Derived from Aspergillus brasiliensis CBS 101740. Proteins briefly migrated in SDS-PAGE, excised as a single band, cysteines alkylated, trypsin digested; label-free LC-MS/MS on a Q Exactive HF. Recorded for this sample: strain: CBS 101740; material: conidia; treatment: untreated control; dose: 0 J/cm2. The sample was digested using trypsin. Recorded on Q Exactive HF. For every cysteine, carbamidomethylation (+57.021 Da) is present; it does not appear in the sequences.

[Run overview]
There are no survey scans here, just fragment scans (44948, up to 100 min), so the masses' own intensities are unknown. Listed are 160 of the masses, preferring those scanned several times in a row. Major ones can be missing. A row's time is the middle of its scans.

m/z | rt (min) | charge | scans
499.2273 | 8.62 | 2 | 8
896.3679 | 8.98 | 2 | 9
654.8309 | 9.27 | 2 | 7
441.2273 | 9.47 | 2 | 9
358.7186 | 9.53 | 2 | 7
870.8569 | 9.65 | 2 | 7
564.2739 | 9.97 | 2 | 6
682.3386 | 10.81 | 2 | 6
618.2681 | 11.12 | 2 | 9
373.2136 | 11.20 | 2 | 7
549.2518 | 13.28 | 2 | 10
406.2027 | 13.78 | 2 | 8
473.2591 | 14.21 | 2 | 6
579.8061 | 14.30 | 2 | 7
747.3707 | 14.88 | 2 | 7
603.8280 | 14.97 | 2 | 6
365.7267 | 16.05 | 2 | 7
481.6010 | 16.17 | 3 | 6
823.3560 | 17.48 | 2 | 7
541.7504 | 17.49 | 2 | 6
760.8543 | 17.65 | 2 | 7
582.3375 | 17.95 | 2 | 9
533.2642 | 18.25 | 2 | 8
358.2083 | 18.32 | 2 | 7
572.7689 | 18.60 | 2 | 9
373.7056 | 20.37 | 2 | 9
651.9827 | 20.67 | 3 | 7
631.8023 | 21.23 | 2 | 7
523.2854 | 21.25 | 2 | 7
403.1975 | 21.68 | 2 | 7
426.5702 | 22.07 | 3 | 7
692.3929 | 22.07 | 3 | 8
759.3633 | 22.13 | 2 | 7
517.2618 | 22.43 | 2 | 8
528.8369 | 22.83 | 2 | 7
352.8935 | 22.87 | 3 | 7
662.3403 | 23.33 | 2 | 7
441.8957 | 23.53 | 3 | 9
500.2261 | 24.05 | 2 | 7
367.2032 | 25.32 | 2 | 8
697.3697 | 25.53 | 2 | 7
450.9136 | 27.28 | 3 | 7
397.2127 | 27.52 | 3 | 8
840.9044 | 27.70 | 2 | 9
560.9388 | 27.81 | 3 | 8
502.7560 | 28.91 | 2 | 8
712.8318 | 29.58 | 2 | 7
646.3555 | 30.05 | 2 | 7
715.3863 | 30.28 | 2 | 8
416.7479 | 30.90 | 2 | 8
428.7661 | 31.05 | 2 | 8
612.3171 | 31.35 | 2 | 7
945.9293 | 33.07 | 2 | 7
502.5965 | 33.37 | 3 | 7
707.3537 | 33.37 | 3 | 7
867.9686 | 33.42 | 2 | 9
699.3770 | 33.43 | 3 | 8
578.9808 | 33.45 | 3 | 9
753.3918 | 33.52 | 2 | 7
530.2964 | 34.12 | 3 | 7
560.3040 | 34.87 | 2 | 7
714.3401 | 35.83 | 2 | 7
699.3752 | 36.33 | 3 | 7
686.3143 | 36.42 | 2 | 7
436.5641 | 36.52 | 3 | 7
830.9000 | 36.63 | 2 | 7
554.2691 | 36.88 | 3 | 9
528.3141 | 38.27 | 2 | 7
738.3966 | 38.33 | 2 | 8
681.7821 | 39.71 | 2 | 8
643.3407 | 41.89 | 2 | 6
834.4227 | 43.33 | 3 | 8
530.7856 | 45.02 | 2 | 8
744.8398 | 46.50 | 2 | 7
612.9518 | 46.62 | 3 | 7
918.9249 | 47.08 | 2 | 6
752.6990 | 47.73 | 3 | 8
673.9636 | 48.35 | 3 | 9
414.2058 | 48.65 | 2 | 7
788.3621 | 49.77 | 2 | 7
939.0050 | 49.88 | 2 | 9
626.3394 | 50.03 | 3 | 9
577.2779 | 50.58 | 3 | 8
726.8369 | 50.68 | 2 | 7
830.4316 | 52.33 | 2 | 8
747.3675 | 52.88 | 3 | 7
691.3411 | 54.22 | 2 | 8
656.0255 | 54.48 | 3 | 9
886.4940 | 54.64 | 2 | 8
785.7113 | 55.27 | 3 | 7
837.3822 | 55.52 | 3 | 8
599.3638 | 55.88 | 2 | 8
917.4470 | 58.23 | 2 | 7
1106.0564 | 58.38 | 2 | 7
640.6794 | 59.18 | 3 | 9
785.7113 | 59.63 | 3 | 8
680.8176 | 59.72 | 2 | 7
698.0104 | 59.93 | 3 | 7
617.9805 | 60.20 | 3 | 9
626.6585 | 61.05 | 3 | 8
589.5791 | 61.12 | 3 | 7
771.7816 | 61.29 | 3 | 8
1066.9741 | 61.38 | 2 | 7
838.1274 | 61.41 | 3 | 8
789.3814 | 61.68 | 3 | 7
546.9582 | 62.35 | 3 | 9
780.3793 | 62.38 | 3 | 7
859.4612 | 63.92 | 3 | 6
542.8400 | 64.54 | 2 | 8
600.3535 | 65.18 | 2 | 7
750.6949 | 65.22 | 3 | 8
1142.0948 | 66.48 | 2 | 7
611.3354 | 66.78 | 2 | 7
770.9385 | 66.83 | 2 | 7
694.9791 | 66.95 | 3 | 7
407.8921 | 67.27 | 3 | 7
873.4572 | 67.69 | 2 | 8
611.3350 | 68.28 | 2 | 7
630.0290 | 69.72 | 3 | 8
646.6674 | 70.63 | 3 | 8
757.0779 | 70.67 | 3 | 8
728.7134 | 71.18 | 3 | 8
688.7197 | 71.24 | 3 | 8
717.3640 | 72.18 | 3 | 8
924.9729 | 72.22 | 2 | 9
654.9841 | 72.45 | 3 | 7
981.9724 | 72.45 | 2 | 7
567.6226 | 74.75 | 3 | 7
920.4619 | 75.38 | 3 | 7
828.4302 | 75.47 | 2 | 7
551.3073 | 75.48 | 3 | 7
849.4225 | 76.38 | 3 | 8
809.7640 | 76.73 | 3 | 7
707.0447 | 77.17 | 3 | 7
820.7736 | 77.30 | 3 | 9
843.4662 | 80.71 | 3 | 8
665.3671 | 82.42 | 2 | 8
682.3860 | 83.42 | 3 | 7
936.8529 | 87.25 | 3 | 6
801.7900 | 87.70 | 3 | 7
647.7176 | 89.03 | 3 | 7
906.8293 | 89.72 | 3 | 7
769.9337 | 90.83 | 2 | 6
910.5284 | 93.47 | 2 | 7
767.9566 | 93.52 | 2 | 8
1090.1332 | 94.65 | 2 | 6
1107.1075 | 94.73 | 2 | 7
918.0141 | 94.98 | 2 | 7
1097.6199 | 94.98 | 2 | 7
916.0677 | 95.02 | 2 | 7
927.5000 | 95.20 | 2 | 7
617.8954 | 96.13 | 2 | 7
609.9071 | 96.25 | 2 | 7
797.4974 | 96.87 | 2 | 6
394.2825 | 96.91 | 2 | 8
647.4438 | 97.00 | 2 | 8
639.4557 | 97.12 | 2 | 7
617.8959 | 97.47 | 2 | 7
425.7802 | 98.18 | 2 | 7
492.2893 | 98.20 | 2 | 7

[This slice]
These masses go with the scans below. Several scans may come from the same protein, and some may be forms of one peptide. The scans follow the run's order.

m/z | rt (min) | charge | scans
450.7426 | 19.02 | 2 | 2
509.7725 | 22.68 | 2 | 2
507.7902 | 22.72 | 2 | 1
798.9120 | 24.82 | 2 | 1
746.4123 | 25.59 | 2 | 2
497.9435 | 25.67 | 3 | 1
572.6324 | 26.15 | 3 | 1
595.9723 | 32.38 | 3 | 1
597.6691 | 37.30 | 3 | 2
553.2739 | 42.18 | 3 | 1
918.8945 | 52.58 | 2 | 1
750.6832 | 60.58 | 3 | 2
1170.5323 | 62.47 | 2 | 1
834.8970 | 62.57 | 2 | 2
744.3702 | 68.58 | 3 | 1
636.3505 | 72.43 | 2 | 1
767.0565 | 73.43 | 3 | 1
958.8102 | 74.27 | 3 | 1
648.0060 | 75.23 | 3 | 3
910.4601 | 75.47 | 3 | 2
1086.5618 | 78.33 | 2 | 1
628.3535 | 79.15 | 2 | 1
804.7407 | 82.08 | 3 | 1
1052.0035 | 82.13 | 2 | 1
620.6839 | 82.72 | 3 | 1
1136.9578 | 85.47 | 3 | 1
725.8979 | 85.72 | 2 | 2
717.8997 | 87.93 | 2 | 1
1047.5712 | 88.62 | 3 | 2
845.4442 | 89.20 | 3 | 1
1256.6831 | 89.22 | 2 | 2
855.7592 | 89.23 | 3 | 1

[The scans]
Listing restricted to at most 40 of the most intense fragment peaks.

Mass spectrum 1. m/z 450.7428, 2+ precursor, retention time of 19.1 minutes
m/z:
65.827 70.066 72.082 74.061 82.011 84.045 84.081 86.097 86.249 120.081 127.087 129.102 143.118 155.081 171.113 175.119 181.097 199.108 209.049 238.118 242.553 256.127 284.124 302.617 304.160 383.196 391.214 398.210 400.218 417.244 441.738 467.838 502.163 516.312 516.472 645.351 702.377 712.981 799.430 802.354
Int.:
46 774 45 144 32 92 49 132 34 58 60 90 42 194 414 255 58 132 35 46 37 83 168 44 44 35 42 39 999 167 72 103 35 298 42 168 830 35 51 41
Putative peptide: TPGEVLER 99%
Labelled peaks: immonium P = 70.066, immonium V = 72.082, a1 = 74.061, immonium E-H2O = 84.045, immonium L/I = 86.097, int PG-CO = 127.087, int PG = 155.081, a2 = 171.113, y1 = 175.119, b2-H2O = 181.097, b2 = 199.108, b3-H2O = 238.118, b3 = 256.127, int PGE = 284.124, y2 = 304.160, y7-H2O 2+ = 391.214, y7 2+ = 400.218, y3 = 417.244, prec-H2O 2+ = 441.738, y4 = 516.312, y5 = 645.351, y6 = 702.377, y7 = 799.430

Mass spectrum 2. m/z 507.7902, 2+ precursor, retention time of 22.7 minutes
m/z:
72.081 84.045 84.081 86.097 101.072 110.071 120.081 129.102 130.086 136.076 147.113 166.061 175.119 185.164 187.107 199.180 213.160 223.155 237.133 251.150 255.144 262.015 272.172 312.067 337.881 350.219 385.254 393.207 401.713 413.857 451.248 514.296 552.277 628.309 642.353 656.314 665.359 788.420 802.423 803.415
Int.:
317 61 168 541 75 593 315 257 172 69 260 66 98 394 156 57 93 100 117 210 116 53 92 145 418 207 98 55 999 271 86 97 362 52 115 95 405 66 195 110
Putative peptide: LVHLSNGFK 99%
Labelled peaks: immonium V = 72.081, immonium K-NH3 = 84.081, immonium L/I = 86.097, immonium H = 110.071, immonium F = 120.081, y1-H2O = 129.102, y1-NH3 = 130.086, y1 = 147.113, a2 = 185.164, b2 = 213.160, int HL-CO = 223.155, int VH = 237.133, int HL = 251.150, b3 = 350.219, y7 2+ = 401.713, y8 2+ = 451.248, y5 = 552.277, y6 = 665.359, y7 = 802.423

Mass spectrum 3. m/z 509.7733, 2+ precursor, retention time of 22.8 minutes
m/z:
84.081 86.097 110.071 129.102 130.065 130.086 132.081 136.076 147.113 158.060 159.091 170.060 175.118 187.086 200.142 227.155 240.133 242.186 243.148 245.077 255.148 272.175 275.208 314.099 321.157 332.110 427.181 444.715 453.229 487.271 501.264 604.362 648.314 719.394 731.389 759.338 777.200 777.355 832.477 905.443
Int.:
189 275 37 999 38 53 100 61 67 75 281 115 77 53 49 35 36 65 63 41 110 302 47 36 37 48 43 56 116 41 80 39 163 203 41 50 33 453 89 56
Putative peptide: IKEFYYR 75%
Labelled peaks: immonium K-NH3 = 84.081, immonium L/I = 86.097, immonium Y = 136.076, y1 = 175.118, b2 = 242.186, y2-NH3 = 321.157, y6-NH3 2+ = 444.715, y6 2+ = 453.229, prec-NH3 2+ = 501.264, y4 = 648.314, y5-H2O = 759.338, y5 = 777.355, y6 = 905.443

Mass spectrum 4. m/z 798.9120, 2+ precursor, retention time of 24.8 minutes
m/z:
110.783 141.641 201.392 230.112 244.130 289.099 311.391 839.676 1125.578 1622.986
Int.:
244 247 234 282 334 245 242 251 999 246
Putative peptide: KDEVPMQVHLASSR 60%
Labelled peaks: b2 = 244.130, y10 = 1125.578

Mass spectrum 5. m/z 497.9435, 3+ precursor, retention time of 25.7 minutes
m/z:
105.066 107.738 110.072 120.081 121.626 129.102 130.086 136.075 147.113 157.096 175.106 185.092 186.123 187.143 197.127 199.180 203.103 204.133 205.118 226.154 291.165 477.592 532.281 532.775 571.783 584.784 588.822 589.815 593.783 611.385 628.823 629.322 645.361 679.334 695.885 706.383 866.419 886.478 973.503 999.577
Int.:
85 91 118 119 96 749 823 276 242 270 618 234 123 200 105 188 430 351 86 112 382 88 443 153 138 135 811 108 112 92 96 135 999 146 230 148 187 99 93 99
Putative peptide: TTIIVREPYQSGK 99%
Labelled peaks: y1-H2O = 129.102, y1-NH3 = 130.086, immonium Y = 136.075, y1 = 147.113, a2 = 175.106, b2-H2O = 185.092, y2-H2O = 186.123, b2 = 203.103, y2 = 204.133, y3 = 291.165, y9 2+ = 532.281, y10 2+ = 588.822, y11 2+ = 645.361, y6 = 679.334, y12 2+ = 695.885

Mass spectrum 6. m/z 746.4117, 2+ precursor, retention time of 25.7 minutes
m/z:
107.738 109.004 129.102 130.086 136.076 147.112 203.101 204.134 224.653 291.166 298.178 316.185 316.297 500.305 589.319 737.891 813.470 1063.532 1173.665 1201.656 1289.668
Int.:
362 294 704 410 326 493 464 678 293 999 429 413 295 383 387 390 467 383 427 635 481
The same neutral mass as scan 5, at another charge and at about the same time. The peaks in common include that scan's b2, y1, y2 and y3.
Putative peptide: TTIIVREPYQSGK 99%
Labelled peaks: y1-H2O = 129.102, y1-NH3 = 130.086, immonium Y = 136.076, y1 = 147.112, b2 = 203.101, y2 = 204.134, y3 = 291.166, b3-H2O = 298.178, b3 = 316.185, prec-NH3 2+ = 737.891, b7 = 813.470, a10 = 1173.665, b10 = 1201.656

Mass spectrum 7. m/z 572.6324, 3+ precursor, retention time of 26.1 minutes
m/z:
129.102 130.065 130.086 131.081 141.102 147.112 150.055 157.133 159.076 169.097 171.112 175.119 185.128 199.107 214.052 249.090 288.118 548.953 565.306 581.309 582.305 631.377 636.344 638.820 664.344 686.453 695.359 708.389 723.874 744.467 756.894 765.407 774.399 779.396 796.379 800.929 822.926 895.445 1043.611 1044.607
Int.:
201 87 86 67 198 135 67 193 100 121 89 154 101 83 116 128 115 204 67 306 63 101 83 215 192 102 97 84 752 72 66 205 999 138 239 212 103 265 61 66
Putative peptide: APTGLDQNRVPYTQR 99%
Labelled peaks: int TG-CO = 131.081, a2 = 141.102, int TG = 159.076, b2 = 169.097, int GL = 171.112, y1 = 175.119, int PT = 199.107, y14 3+ = 548.953, y9 2+ = 581.309, y10 2+ = 638.820, y5 = 664.344, y11 2+ = 695.359, y12 2+ = 723.874, y13 2+ = 774.399, y14 2+ = 822.926

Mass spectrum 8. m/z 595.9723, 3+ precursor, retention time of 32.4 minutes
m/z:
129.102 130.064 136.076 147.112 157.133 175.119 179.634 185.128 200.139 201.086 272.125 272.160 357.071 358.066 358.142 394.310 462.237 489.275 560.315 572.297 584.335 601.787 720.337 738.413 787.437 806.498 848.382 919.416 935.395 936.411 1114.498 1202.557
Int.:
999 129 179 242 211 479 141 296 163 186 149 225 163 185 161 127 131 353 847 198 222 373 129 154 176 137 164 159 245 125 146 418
Putative peptide: KAIAEAPGLDDKDWEK 90%
Labelled peaks: y1-H2O = 129.102, y1 = 147.112, b2 = 200.139, int AEA = 272.125, y3 = 462.237, b6 = 584.335, y10 2+ = 601.787, b8 = 738.413, y7 = 935.395, y10 = 1202.557

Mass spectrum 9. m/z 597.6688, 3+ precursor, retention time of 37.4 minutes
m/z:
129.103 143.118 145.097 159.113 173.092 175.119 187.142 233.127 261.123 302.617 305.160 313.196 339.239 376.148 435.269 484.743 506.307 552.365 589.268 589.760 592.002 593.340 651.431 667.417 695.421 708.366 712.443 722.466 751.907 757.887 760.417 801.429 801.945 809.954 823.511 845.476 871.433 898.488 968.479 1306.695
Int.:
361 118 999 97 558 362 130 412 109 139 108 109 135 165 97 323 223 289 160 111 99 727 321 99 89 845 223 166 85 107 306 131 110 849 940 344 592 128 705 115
Putative peptide: TAVGRPLKPYDSALFR 99%
Labelled peaks: a2 = 145.097, b2 = 173.092, y1 = 175.119, int PY-CO = 233.127, int PY = 261.123, y2-NH3 = 305.160, int VGR = 313.196, int PLK = 339.239, int PYD = 376.148, y3 = 435.269, y8 2+ = 484.743, y4 = 506.307, y5 = 593.340, b7 = 695.421, y6 = 708.366, y13-NH3 2+ = 751.907, y13 2+ = 760.417, y14 2+ = 809.954, b8 = 823.511, y15 2+ = 845.476, y7 = 871.433, y8 = 968.479

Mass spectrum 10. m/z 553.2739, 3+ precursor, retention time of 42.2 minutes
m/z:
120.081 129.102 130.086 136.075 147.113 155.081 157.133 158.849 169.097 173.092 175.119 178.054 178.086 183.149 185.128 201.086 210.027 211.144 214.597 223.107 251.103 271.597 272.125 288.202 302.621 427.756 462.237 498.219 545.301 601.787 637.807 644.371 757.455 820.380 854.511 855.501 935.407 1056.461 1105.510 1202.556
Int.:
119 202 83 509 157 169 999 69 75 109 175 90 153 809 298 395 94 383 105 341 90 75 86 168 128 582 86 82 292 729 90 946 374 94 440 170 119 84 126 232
Relative to scan 8, this peptide measures about 128.10 Da lighter. Shared peaks include that scan's y1, y3, y7, y10 and y10 2+.
Putative peptide: AIAEAPGLDDKDWEK 99%
Labelled peaks: y1-H2O = 129.102, y1-NH3 = 130.086, y1 = 147.113, a2 = 157.133, b2 = 185.128, y3-NH3 2+ = 223.107, int AEA = 272.125, y3 = 462.237, int PGLDD = 498.219, y10 2+ = 601.787, y6 = 820.380, y7 = 935.407, y9 = 1105.510, y10 = 1202.556
Probable co-eluting peptide: YSPIVQELR [z=2] - y1 = 175.119, b2 = 251.103, y2 = 288.202, y4 = 545.301, y5 = 644.371, y6 = 757.455, y7 = 854.511

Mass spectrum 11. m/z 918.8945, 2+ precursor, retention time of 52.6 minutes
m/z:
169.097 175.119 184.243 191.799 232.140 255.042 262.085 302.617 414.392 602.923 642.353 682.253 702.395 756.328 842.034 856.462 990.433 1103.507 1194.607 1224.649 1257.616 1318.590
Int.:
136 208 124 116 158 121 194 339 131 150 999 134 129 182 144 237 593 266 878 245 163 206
Putative peptide: M(ox)NEQSQISFTMYEGR 99%
Labelled peaks: y1 = 175.119, y2 = 232.140, b2 = 262.085, y6 = 756.328, y8 = 990.433, y9 = 1103.507, y11 = 1318.590

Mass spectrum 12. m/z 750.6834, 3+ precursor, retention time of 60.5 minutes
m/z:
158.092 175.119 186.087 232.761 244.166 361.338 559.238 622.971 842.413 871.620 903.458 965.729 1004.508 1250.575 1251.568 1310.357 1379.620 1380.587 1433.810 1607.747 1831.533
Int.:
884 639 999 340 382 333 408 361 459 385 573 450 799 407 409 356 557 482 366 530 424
Putative peptide: NAAGETVDLEDMTYTEVVHR 90%
Labelled peaks: a2 = 158.092, y1 = 175.119, b2 = 186.087, y7 = 903.458, y8 = 1004.508, y10 = 1250.575, y10 M+1 = 1251.568, y11 = 1379.620, y13 = 1607.747

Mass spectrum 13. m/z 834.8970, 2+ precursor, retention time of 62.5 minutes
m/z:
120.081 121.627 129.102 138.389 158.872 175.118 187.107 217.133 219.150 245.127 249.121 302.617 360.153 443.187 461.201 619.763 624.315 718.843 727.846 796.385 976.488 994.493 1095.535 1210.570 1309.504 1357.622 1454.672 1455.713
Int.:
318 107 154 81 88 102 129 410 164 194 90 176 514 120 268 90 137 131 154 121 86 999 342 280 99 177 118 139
Putative peptide: DVPFDTPTTATFSGGR 99%
Labelled peaks: immonium F = 120.081, y1 = 175.118, a2 = 187.107, int PF-CO = 217.133, int PF = 245.127, int TF = 249.121, int PFD = 360.153, int PFDT = 461.201, y6 = 624.315, y14-H2O 2+ = 718.843, y14 2+ = 727.846, y8 = 796.385, y10-H2O = 976.488, y10 = 994.493, y11 = 1095.535, y12 = 1210.570, y13 = 1357.622, y14 = 1454.672

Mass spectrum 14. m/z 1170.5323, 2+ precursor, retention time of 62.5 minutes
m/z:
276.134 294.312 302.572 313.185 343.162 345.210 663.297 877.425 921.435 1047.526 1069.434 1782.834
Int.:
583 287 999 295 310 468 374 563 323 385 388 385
Putative peptide: FQQDVDDSDIEGLTISEDANK with an M+1 precursor 60%
Labelled peaks: b2 = 276.134, int QDV = 343.162, y6 = 663.297, y8 = 877.425, y10 = 1047.526

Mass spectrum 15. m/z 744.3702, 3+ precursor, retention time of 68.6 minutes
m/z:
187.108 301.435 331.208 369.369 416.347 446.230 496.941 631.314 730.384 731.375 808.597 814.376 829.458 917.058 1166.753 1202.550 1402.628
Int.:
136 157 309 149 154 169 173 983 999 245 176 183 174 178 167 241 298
Putative peptide: KDSLWQSEDLEAVVGQDVGR 90%
Labelled peaks: y3 = 331.208, y4 = 446.230, y6 = 631.314, y7 = 730.384, y8 = 829.458, b10 = 1202.550, b12 = 1402.628

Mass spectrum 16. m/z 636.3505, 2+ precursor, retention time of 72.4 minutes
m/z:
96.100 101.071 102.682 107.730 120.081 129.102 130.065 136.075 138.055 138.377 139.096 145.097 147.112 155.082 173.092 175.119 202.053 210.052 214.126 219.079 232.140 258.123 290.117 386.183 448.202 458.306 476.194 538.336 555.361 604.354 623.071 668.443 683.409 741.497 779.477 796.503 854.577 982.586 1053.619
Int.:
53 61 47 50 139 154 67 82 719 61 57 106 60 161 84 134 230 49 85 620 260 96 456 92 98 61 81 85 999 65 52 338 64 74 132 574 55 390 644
Putative peptide: AM(ox)AWQIPLIGR 99%
Labelled peaks: immonium Q = 101.071, b2-CH4SO = 155.082, y1 = 175.119, b2 = 219.079, y2 = 232.140, int AW = 258.123, b3 = 290.117, int AWQ = 386.183, a4 = 448.202, y4 = 458.306, b4 = 476.194, y5-NH3 = 538.336, y5 = 555.361, prec-CH4SO 2+ = 604.354, y6 = 668.443, y7-NH3 = 779.477, y7 = 796.503, y8 = 982.586, y9 = 1053.619

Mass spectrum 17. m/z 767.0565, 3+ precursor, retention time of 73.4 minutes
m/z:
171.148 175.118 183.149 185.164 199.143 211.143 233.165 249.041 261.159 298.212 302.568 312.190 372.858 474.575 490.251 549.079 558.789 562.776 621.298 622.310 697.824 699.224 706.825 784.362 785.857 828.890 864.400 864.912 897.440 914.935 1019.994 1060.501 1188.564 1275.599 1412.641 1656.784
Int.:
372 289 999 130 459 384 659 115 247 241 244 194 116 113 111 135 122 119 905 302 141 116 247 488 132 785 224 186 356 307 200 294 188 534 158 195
Putative peptide: FLPITAPFHSQYLYPAYDR 99%
Labelled peaks: y1 = 175.118, int LP-CO = 183.149, int LP = 211.143, a2 = 233.165, b2 = 261.159, int PIT = 312.190, y5 = 621.298, y11-H2O 2+ = 697.824, y11 2+ = 706.825, y6 = 784.362, y13 2+ = 828.890, y14 2+ = 864.400, y7 = 897.440, y15 2+ = 914.935, y17 2+ = 1019.994, y8 = 1060.501, y9 = 1188.564, y10 = 1275.599, y11 = 1412.641, y13 = 1656.784

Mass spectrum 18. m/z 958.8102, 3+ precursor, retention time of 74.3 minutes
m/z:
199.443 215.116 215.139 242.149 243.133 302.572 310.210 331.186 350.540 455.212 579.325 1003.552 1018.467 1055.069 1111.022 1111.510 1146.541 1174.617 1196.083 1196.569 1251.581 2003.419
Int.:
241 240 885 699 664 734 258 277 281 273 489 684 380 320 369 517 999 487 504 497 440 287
Putative peptide: EIIQVASVDYEAGTSHGNPVIDYLQR 90%
Labelled peaks: a2 = 215.139, int IQ = 242.149, b2 = 243.133, int PVI = 310.210, y4 = 579.325, y8 = 1003.552, y20 2+ = 1111.022, y21 2+ = 1146.541, y10 = 1174.617, y22 2+ = 1196.083, y23-NH3 2+ = 1251.581

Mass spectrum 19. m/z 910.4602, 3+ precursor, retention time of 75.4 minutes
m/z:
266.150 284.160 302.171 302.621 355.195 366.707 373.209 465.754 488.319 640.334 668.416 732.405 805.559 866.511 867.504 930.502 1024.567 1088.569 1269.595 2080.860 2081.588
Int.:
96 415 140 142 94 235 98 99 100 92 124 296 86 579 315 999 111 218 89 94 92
Putative peptide: TSIAPSVLQDSIENGEGTPTPM(ox)LSIR 60%
Labelled peaks: b3-H2O = 284.160, b3 = 302.171, b4-H2O = 355.195, y6 2+ = 366.707, b4 = 373.209, y8 2+ = 465.754, y4 = 488.319, y6 = 732.405, y8-CH4SO = 866.511, y8 = 930.502, y10 = 1088.569

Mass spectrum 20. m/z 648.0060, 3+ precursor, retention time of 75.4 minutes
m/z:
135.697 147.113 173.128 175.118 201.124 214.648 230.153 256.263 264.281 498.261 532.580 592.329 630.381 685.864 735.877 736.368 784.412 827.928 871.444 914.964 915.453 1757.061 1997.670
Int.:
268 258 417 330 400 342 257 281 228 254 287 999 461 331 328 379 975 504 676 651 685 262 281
Putative peptide: LSSSPTADLPDLDRWLR 99%
Labelled peaks: a2 = 173.128, y1 = 175.118, b2 = 201.124, y9 2+ = 592.329, y4 = 630.381, y12 2+ = 735.877, y13 2+ = 784.412, y14 2+ = 827.928, y15 2+ = 871.444, y16 2+ = 914.964

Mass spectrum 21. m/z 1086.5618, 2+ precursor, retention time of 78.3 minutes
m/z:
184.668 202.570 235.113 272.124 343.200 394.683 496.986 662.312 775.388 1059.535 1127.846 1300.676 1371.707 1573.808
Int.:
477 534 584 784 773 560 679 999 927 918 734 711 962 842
Putative peptide: VGDVLDTTAQINAVINQESGK 90%
Labelled peaks: b3 = 272.124, y6 = 662.312, y7 = 775.388, y10 = 1059.535, y12 = 1300.676, y13 = 1371.707, y15 = 1573.808

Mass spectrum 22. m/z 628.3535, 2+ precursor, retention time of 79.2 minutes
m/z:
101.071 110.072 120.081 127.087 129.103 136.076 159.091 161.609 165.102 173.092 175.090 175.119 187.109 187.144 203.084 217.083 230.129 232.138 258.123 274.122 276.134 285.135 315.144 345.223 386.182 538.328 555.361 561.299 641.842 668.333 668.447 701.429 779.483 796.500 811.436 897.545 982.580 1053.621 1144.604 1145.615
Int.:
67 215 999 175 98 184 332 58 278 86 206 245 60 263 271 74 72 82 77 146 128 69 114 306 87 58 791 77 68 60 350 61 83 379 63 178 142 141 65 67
Compared with scan 16, the neutral mass is about 15.99 Da lighter. Shared peaks include scan 16's y1, y2, y5, y6, y7, y8 and y9. Moved by the same mass: that scan's b2 to 203.084, b3 to 274.122.
Putative peptide: AMAWQIPLIGR 99%
Labelled peaks: immonium Q = 101.071, immonium W = 159.091, a2 = 175.090, y1 = 175.119, b2 = 203.084, int AW-CO = 230.129, y2 = 232.138, int AW = 258.123, b3 = 274.122, int WQ = 315.144, y3 = 345.223, int AWQ = 386.182, y5-NH3 = 538.328, y5 = 555.361, y6 = 668.447, y7-NH3 = 779.483, y7 = 796.500, y8 = 982.580, y9 = 1053.621

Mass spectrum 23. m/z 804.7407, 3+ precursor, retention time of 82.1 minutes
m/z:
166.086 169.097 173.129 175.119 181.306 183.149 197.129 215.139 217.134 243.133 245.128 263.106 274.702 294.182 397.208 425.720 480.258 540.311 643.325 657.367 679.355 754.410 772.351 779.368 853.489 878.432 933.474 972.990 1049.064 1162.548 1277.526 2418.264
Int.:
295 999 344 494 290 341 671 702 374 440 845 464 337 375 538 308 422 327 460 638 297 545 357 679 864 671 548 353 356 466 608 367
Putative peptide: GQKPVPFVPALDENFEYWFK with an M+1 precursor 90%
Labelled peaks: y2 = 294.182, int PALD = 397.208, y3 = 480.258, y4 = 643.325, b7 = 754.410, b8 = 853.489, y9 = 1277.526

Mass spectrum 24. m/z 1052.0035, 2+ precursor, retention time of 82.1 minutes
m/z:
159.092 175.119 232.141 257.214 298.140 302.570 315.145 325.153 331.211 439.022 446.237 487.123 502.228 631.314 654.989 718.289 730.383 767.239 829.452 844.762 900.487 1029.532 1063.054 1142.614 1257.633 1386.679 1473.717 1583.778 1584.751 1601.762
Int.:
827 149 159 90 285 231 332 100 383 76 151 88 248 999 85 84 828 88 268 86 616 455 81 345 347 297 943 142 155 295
Against scan 15, this peptide measures about 128.10 Da lighter. The peaks in common include that scan's y3, y4, y6, y7 and y8.
Putative peptide: DSLWQSEDLEAVVGQDVGR 99%
Labelled peaks: immonium W = 159.092, y1 = 175.119, y2 = 232.141, b3-H2O = 298.140, int WQ = 315.145, y3 = 331.211, y4 = 446.237, b4 = 502.228, y6 = 631.314, y7 = 730.383, y8 = 829.452, y9 = 900.487, y10 = 1029.532, y11 = 1142.614, y12 = 1257.633, y13 = 1386.679, y14 = 1473.717, y15-H2O = 1583.778, y15-NH3 = 1584.751, y15 = 1601.762

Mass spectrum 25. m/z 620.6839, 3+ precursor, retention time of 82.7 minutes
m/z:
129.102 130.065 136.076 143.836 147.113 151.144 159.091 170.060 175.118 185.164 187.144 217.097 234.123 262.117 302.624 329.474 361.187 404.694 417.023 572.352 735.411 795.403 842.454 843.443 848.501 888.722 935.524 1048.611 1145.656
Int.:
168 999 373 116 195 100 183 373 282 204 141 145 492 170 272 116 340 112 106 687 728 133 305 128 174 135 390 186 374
Putative peptide: NFVVTGPPLSLYGLNLR 99%
Labelled peaks: immonium Y = 136.076, y1 = 175.118, a2 = 234.123, b2 = 262.117, b3 = 361.187, y5 = 572.352, y6 = 735.411, b8-NH3 = 795.403, y7 = 848.501, y8 = 935.524, y9 = 1048.611, y10 = 1145.656

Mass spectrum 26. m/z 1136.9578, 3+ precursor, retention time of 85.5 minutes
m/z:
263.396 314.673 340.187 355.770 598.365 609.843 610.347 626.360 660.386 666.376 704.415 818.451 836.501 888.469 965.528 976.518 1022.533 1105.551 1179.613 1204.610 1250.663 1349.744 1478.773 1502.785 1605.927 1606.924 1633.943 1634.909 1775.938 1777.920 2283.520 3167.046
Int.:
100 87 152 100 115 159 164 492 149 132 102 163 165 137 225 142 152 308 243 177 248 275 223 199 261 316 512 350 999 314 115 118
Putative peptide: LRAEGVPIEGLTIGAGVPSIEVANEYIETLGIK 90%
Labelled peaks: int PIE = 340.187, a6 = 598.365, b12-H2O 2+ = 609.843, b12-NH3 2+ = 610.347, b6 = 626.360, y6 = 660.386, b13-H2O 2+ = 666.376, b8 = 836.501, y16 2+ = 888.469, b9 = 965.528, y10 = 1179.613, y11 = 1250.663, y12 = 1349.744, y13 = 1478.773, a17 = 1605.927, a17 M+1 = 1606.924, b17 = 1633.943, y16 = 1775.938

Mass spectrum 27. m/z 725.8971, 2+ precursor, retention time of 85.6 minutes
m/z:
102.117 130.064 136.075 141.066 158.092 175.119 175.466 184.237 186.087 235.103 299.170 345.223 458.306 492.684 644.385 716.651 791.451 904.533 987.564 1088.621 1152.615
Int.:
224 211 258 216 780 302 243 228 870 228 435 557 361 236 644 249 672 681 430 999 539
Putative peptide: NALTM(ox)LFWIGLR 99%
Labelled peaks: a2 = 158.092, y1 = 175.119, b2 = 186.087, b3 = 299.170, y3 = 345.223, y4 = 458.306, y5 = 644.385, y6 = 791.451, y7 = 904.533, y9-CH4SO = 1088.621, y9 = 1152.615

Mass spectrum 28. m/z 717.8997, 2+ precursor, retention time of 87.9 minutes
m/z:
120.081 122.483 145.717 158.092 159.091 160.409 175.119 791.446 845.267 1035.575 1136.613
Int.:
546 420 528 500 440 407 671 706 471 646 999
Against scan 27, the neutral mass is about 15.99 Da lighter. Shared peaks include that scan's y1 and y6. Moved by the same mass: scan 27's y9 to 1136.613.
Putative peptide: NALTMLFWIGLR 90%
Labelled peaks: immonium F = 120.081, a2 = 158.092, immonium W = 159.091, y1 = 175.119, y6 = 791.446, y8 = 1035.575, y9 = 1136.613

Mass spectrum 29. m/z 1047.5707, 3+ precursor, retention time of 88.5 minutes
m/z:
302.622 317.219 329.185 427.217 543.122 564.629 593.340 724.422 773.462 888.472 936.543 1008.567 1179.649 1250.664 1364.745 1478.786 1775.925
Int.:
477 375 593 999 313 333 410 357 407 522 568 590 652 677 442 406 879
Putative peptide: AEGVPIEGLTIGAGVPSIEVANEYIETLGIK with an M+1 precursor 60%
Labelled peaks: y3 = 317.219, int PSIE = 427.217, y7 = 773.462, y16 2+ = 888.472, y8 = 936.543, y10 = 1179.649, y11 = 1250.664, b15 = 1364.745, y13 = 1478.786, y16 = 1775.925

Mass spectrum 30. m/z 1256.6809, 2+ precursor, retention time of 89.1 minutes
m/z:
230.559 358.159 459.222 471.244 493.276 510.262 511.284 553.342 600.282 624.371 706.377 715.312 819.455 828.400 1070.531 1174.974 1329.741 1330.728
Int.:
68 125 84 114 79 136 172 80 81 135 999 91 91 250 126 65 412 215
Putative peptide: ILEDLEDIEIPAASLAIPVFDTK 90%
Labelled peaks: int LED = 358.159, int PVFD = 459.222, b4 = 471.244, y4 = 510.262, int PAASLA = 511.284, y6 = 706.377, y7 = 819.455, b7 = 828.400, b9 = 1070.531, y13 = 1329.741

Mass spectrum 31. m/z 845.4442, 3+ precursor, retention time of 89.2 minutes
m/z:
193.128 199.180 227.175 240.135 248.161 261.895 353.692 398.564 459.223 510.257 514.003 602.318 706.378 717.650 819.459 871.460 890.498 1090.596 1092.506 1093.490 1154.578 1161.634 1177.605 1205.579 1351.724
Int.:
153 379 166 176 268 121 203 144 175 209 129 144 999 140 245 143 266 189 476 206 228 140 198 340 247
Putative peptide: ILEDLEDIEIPAASLAIPVFDTK with a sodium ion in place of a proton (+21.982 Da) (unlocalised) 40%
Labelled peaks: a2 = 199.180, b2 = 227.175, int PAA = 240.135, y2 = 248.161, y6 2+ = 353.692, int PVFD = 459.223, y4 = 510.257, y6 = 706.378, y7 = 819.459, y8 = 890.498, b9 = 1092.506, y21 2+ = 1154.578, y11 = 1161.634, b10 = 1205.579

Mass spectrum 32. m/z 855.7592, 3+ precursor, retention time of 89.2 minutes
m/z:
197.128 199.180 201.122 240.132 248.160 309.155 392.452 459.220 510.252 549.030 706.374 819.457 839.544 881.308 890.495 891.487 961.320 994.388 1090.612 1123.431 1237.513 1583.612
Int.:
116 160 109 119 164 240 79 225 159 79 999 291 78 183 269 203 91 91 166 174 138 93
Putative peptide: ILEDLEDIEIPAASLAIPVFDTK with an iron(III) ion in place of three protons (+52.911 Da); the site is not settled 40%
Labelled peaks: int PV = 197.128, a2 = 199.180, int SL = 201.122, int PAA = 240.132, y2 = 248.160, int PVFD = 459.220, y4 = 510.252, y6 = 706.374, y7 = 819.457, b7 = 881.308, y8 = 890.495, y17-H2O 2+ = 891.487, b8 = 994.388, y10 = 1090.612, b9 = 1123.431

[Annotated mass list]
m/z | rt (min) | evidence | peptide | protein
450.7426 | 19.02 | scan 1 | TPGEVLER | Fatty acid synthase subunit beta (A0A1L9UV02)
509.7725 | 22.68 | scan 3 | IKEFYYR (uncertain) | Fatty acid synthase subunit beta (A0A1L9UV02), if the peptide is right
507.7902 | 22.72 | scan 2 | LVHLSNGFK | Fatty acid synthase subunit beta (A0A1L9UV02)
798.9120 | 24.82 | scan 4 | KDEVPMQVHLASSR (uncertain) | Fatty acid synthase subunit beta (A0A1L9UV02), if the peptide is right
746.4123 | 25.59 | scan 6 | TTIIVREPYQSGK | Fatty acid synthase subunit beta (A0A1L9UV02)
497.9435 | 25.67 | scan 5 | TTIIVREPYQSGK | Fatty acid synthase subunit beta (A0A1L9UV02)
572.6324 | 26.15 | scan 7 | APTGLDQNRVPYTQR | Fatty acid synthase subunit beta (A0A1L9UV02)
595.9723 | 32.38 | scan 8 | KAIAEAPGLDDKDWEK | Fatty acid synthase subunit beta (A0A1L9UV02)
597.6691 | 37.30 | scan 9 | TAVGRPLKPYDSALFR | Fatty acid synthase subunit beta (A0A1L9UV02)
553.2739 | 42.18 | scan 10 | AIAEAPGLDDKDWEK | Fatty acid synthase subunit beta (A0A1L9UV02)
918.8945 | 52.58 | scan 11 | M(ox)NEQSQISFTMYEGR | Fatty acid synthase subunit beta (A0A1L9UV02)
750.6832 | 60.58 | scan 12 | NAAGETVDLEDMTYTEVVHR | Fatty acid synthase subunit beta (A0A1L9UV02)
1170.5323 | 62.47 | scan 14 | FQQDVDDSDIEGLTISEDANK with an M+1 precursor (uncertain) | Fatty acid synthase subunit beta (A0A1L9UV02), if the peptide is right
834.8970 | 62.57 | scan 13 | DVPFDTPTTATFSGGR | Fatty acid synthase subunit beta (A0A1L9UV02)
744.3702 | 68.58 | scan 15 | KDSLWQSEDLEAVVGQDVGR | Fatty acid synthase subunit beta (A0A1L9UV02)
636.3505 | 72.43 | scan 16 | AM(ox)AWQIPLIGR | Fatty acid synthase subunit beta (A0A1L9UV02)
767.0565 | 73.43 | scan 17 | FLPITAPFHSQYLYPAYDR | Fatty acid synthase subunit beta (A0A1L9UV02)
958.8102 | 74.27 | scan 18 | EIIQVASVDYEAGTSHGNPVIDYLQR | Fatty acid synthase subunit beta (A0A1L9UV02)
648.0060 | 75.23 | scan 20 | LSSSPTADLPDLDRWLR | Fatty acid synthase subunit beta (A0A1L9UV02)
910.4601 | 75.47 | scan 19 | TSIAPSVLQDSIENGEGTPTPM(ox)LSIR (uncertain) | Fatty acid synthase subunit beta (A0A1L9UV02), if the peptide is right
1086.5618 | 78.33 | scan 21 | VGDVLDTTAQINAVINQESGK | Fatty acid synthase subunit beta (A0A1L9UV02)
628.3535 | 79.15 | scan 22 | AMAWQIPLIGR | Fatty acid synthase subunit beta (A0A1L9UV02)
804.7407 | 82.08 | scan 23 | GQKPVPFVPALDENFEYWFK with an M+1 precursor | Fatty acid synthase subunit beta (A0A1L9UV02)
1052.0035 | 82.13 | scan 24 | DSLWQSEDLEAVVGQDVGR | Fatty acid synthase subunit beta (A0A1L9UV02)
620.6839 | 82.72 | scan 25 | NFVVTGPPLSLYGLNLR | Fatty acid synthase subunit beta (A0A1L9UV02)
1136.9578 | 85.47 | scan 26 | LRAEGVPIEGLTIGAGVPSIEVANEYIETLGIK | Fatty acid synthase subunit beta (A0A1L9UV02)
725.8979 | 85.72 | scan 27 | NALTM(ox)LFWIGLR | Fatty acid synthase subunit beta (A0A1L9UV02)
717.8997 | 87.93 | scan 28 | NALTMLFWIGLR | Fatty acid synthase subunit beta (A0A1L9UV02)
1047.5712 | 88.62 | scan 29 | AEGVPIEGLTIGAGVPSIEVANEYIETLGIK with an M+1 precursor (uncertain) | Fatty acid synthase subunit beta (A0A1L9UV02), if the peptide is right
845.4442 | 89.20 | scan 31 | ILEDLEDIEIPAASLAIPVFDTK + a sodium ion in place of a proton (+21.982 Da) (site open) (only a guess) | Fatty acid synthase subunit beta (A0A1L9UV02), if the peptide is right
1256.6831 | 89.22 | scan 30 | ILEDLEDIEIPAASLAIPVFDTK | Fatty acid synthase subunit beta (A0A1L9UV02)
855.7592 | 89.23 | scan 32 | ILEDLEDIEIPAASLAIPVFDTK plus an iron(III) ion in place of three protons (+52.911 Da), site not determined (only a guess) | Fatty acid synthase subunit beta (A0A1L9UV02), if the peptide is right

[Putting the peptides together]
- Scans 1, 2, 5, 6, 7, 8, 9, 10, 11, 12, 13, 15, 16, 17, 18, 20, 21, 22, 23, 24, 25, 26, 27, 28 and 30: 22 peptides of Fatty acid synthase subunit beta (ASPBRDRAFT_194025, A0A1L9UV02). These scans cover residues 145-160, 271-278, 310-321, 388-404, 410-424, 432-473, 669-712, 830-845, 918-937, 1024-1063, 1145-1161, 1214-1226, 1235-1249, 1297-1312, 1373-1381, 1391-1411 and 1520-1545 of its 2088 residues. Scans 3, 4, 14, 19, 29, 31 and 32 may belong here too.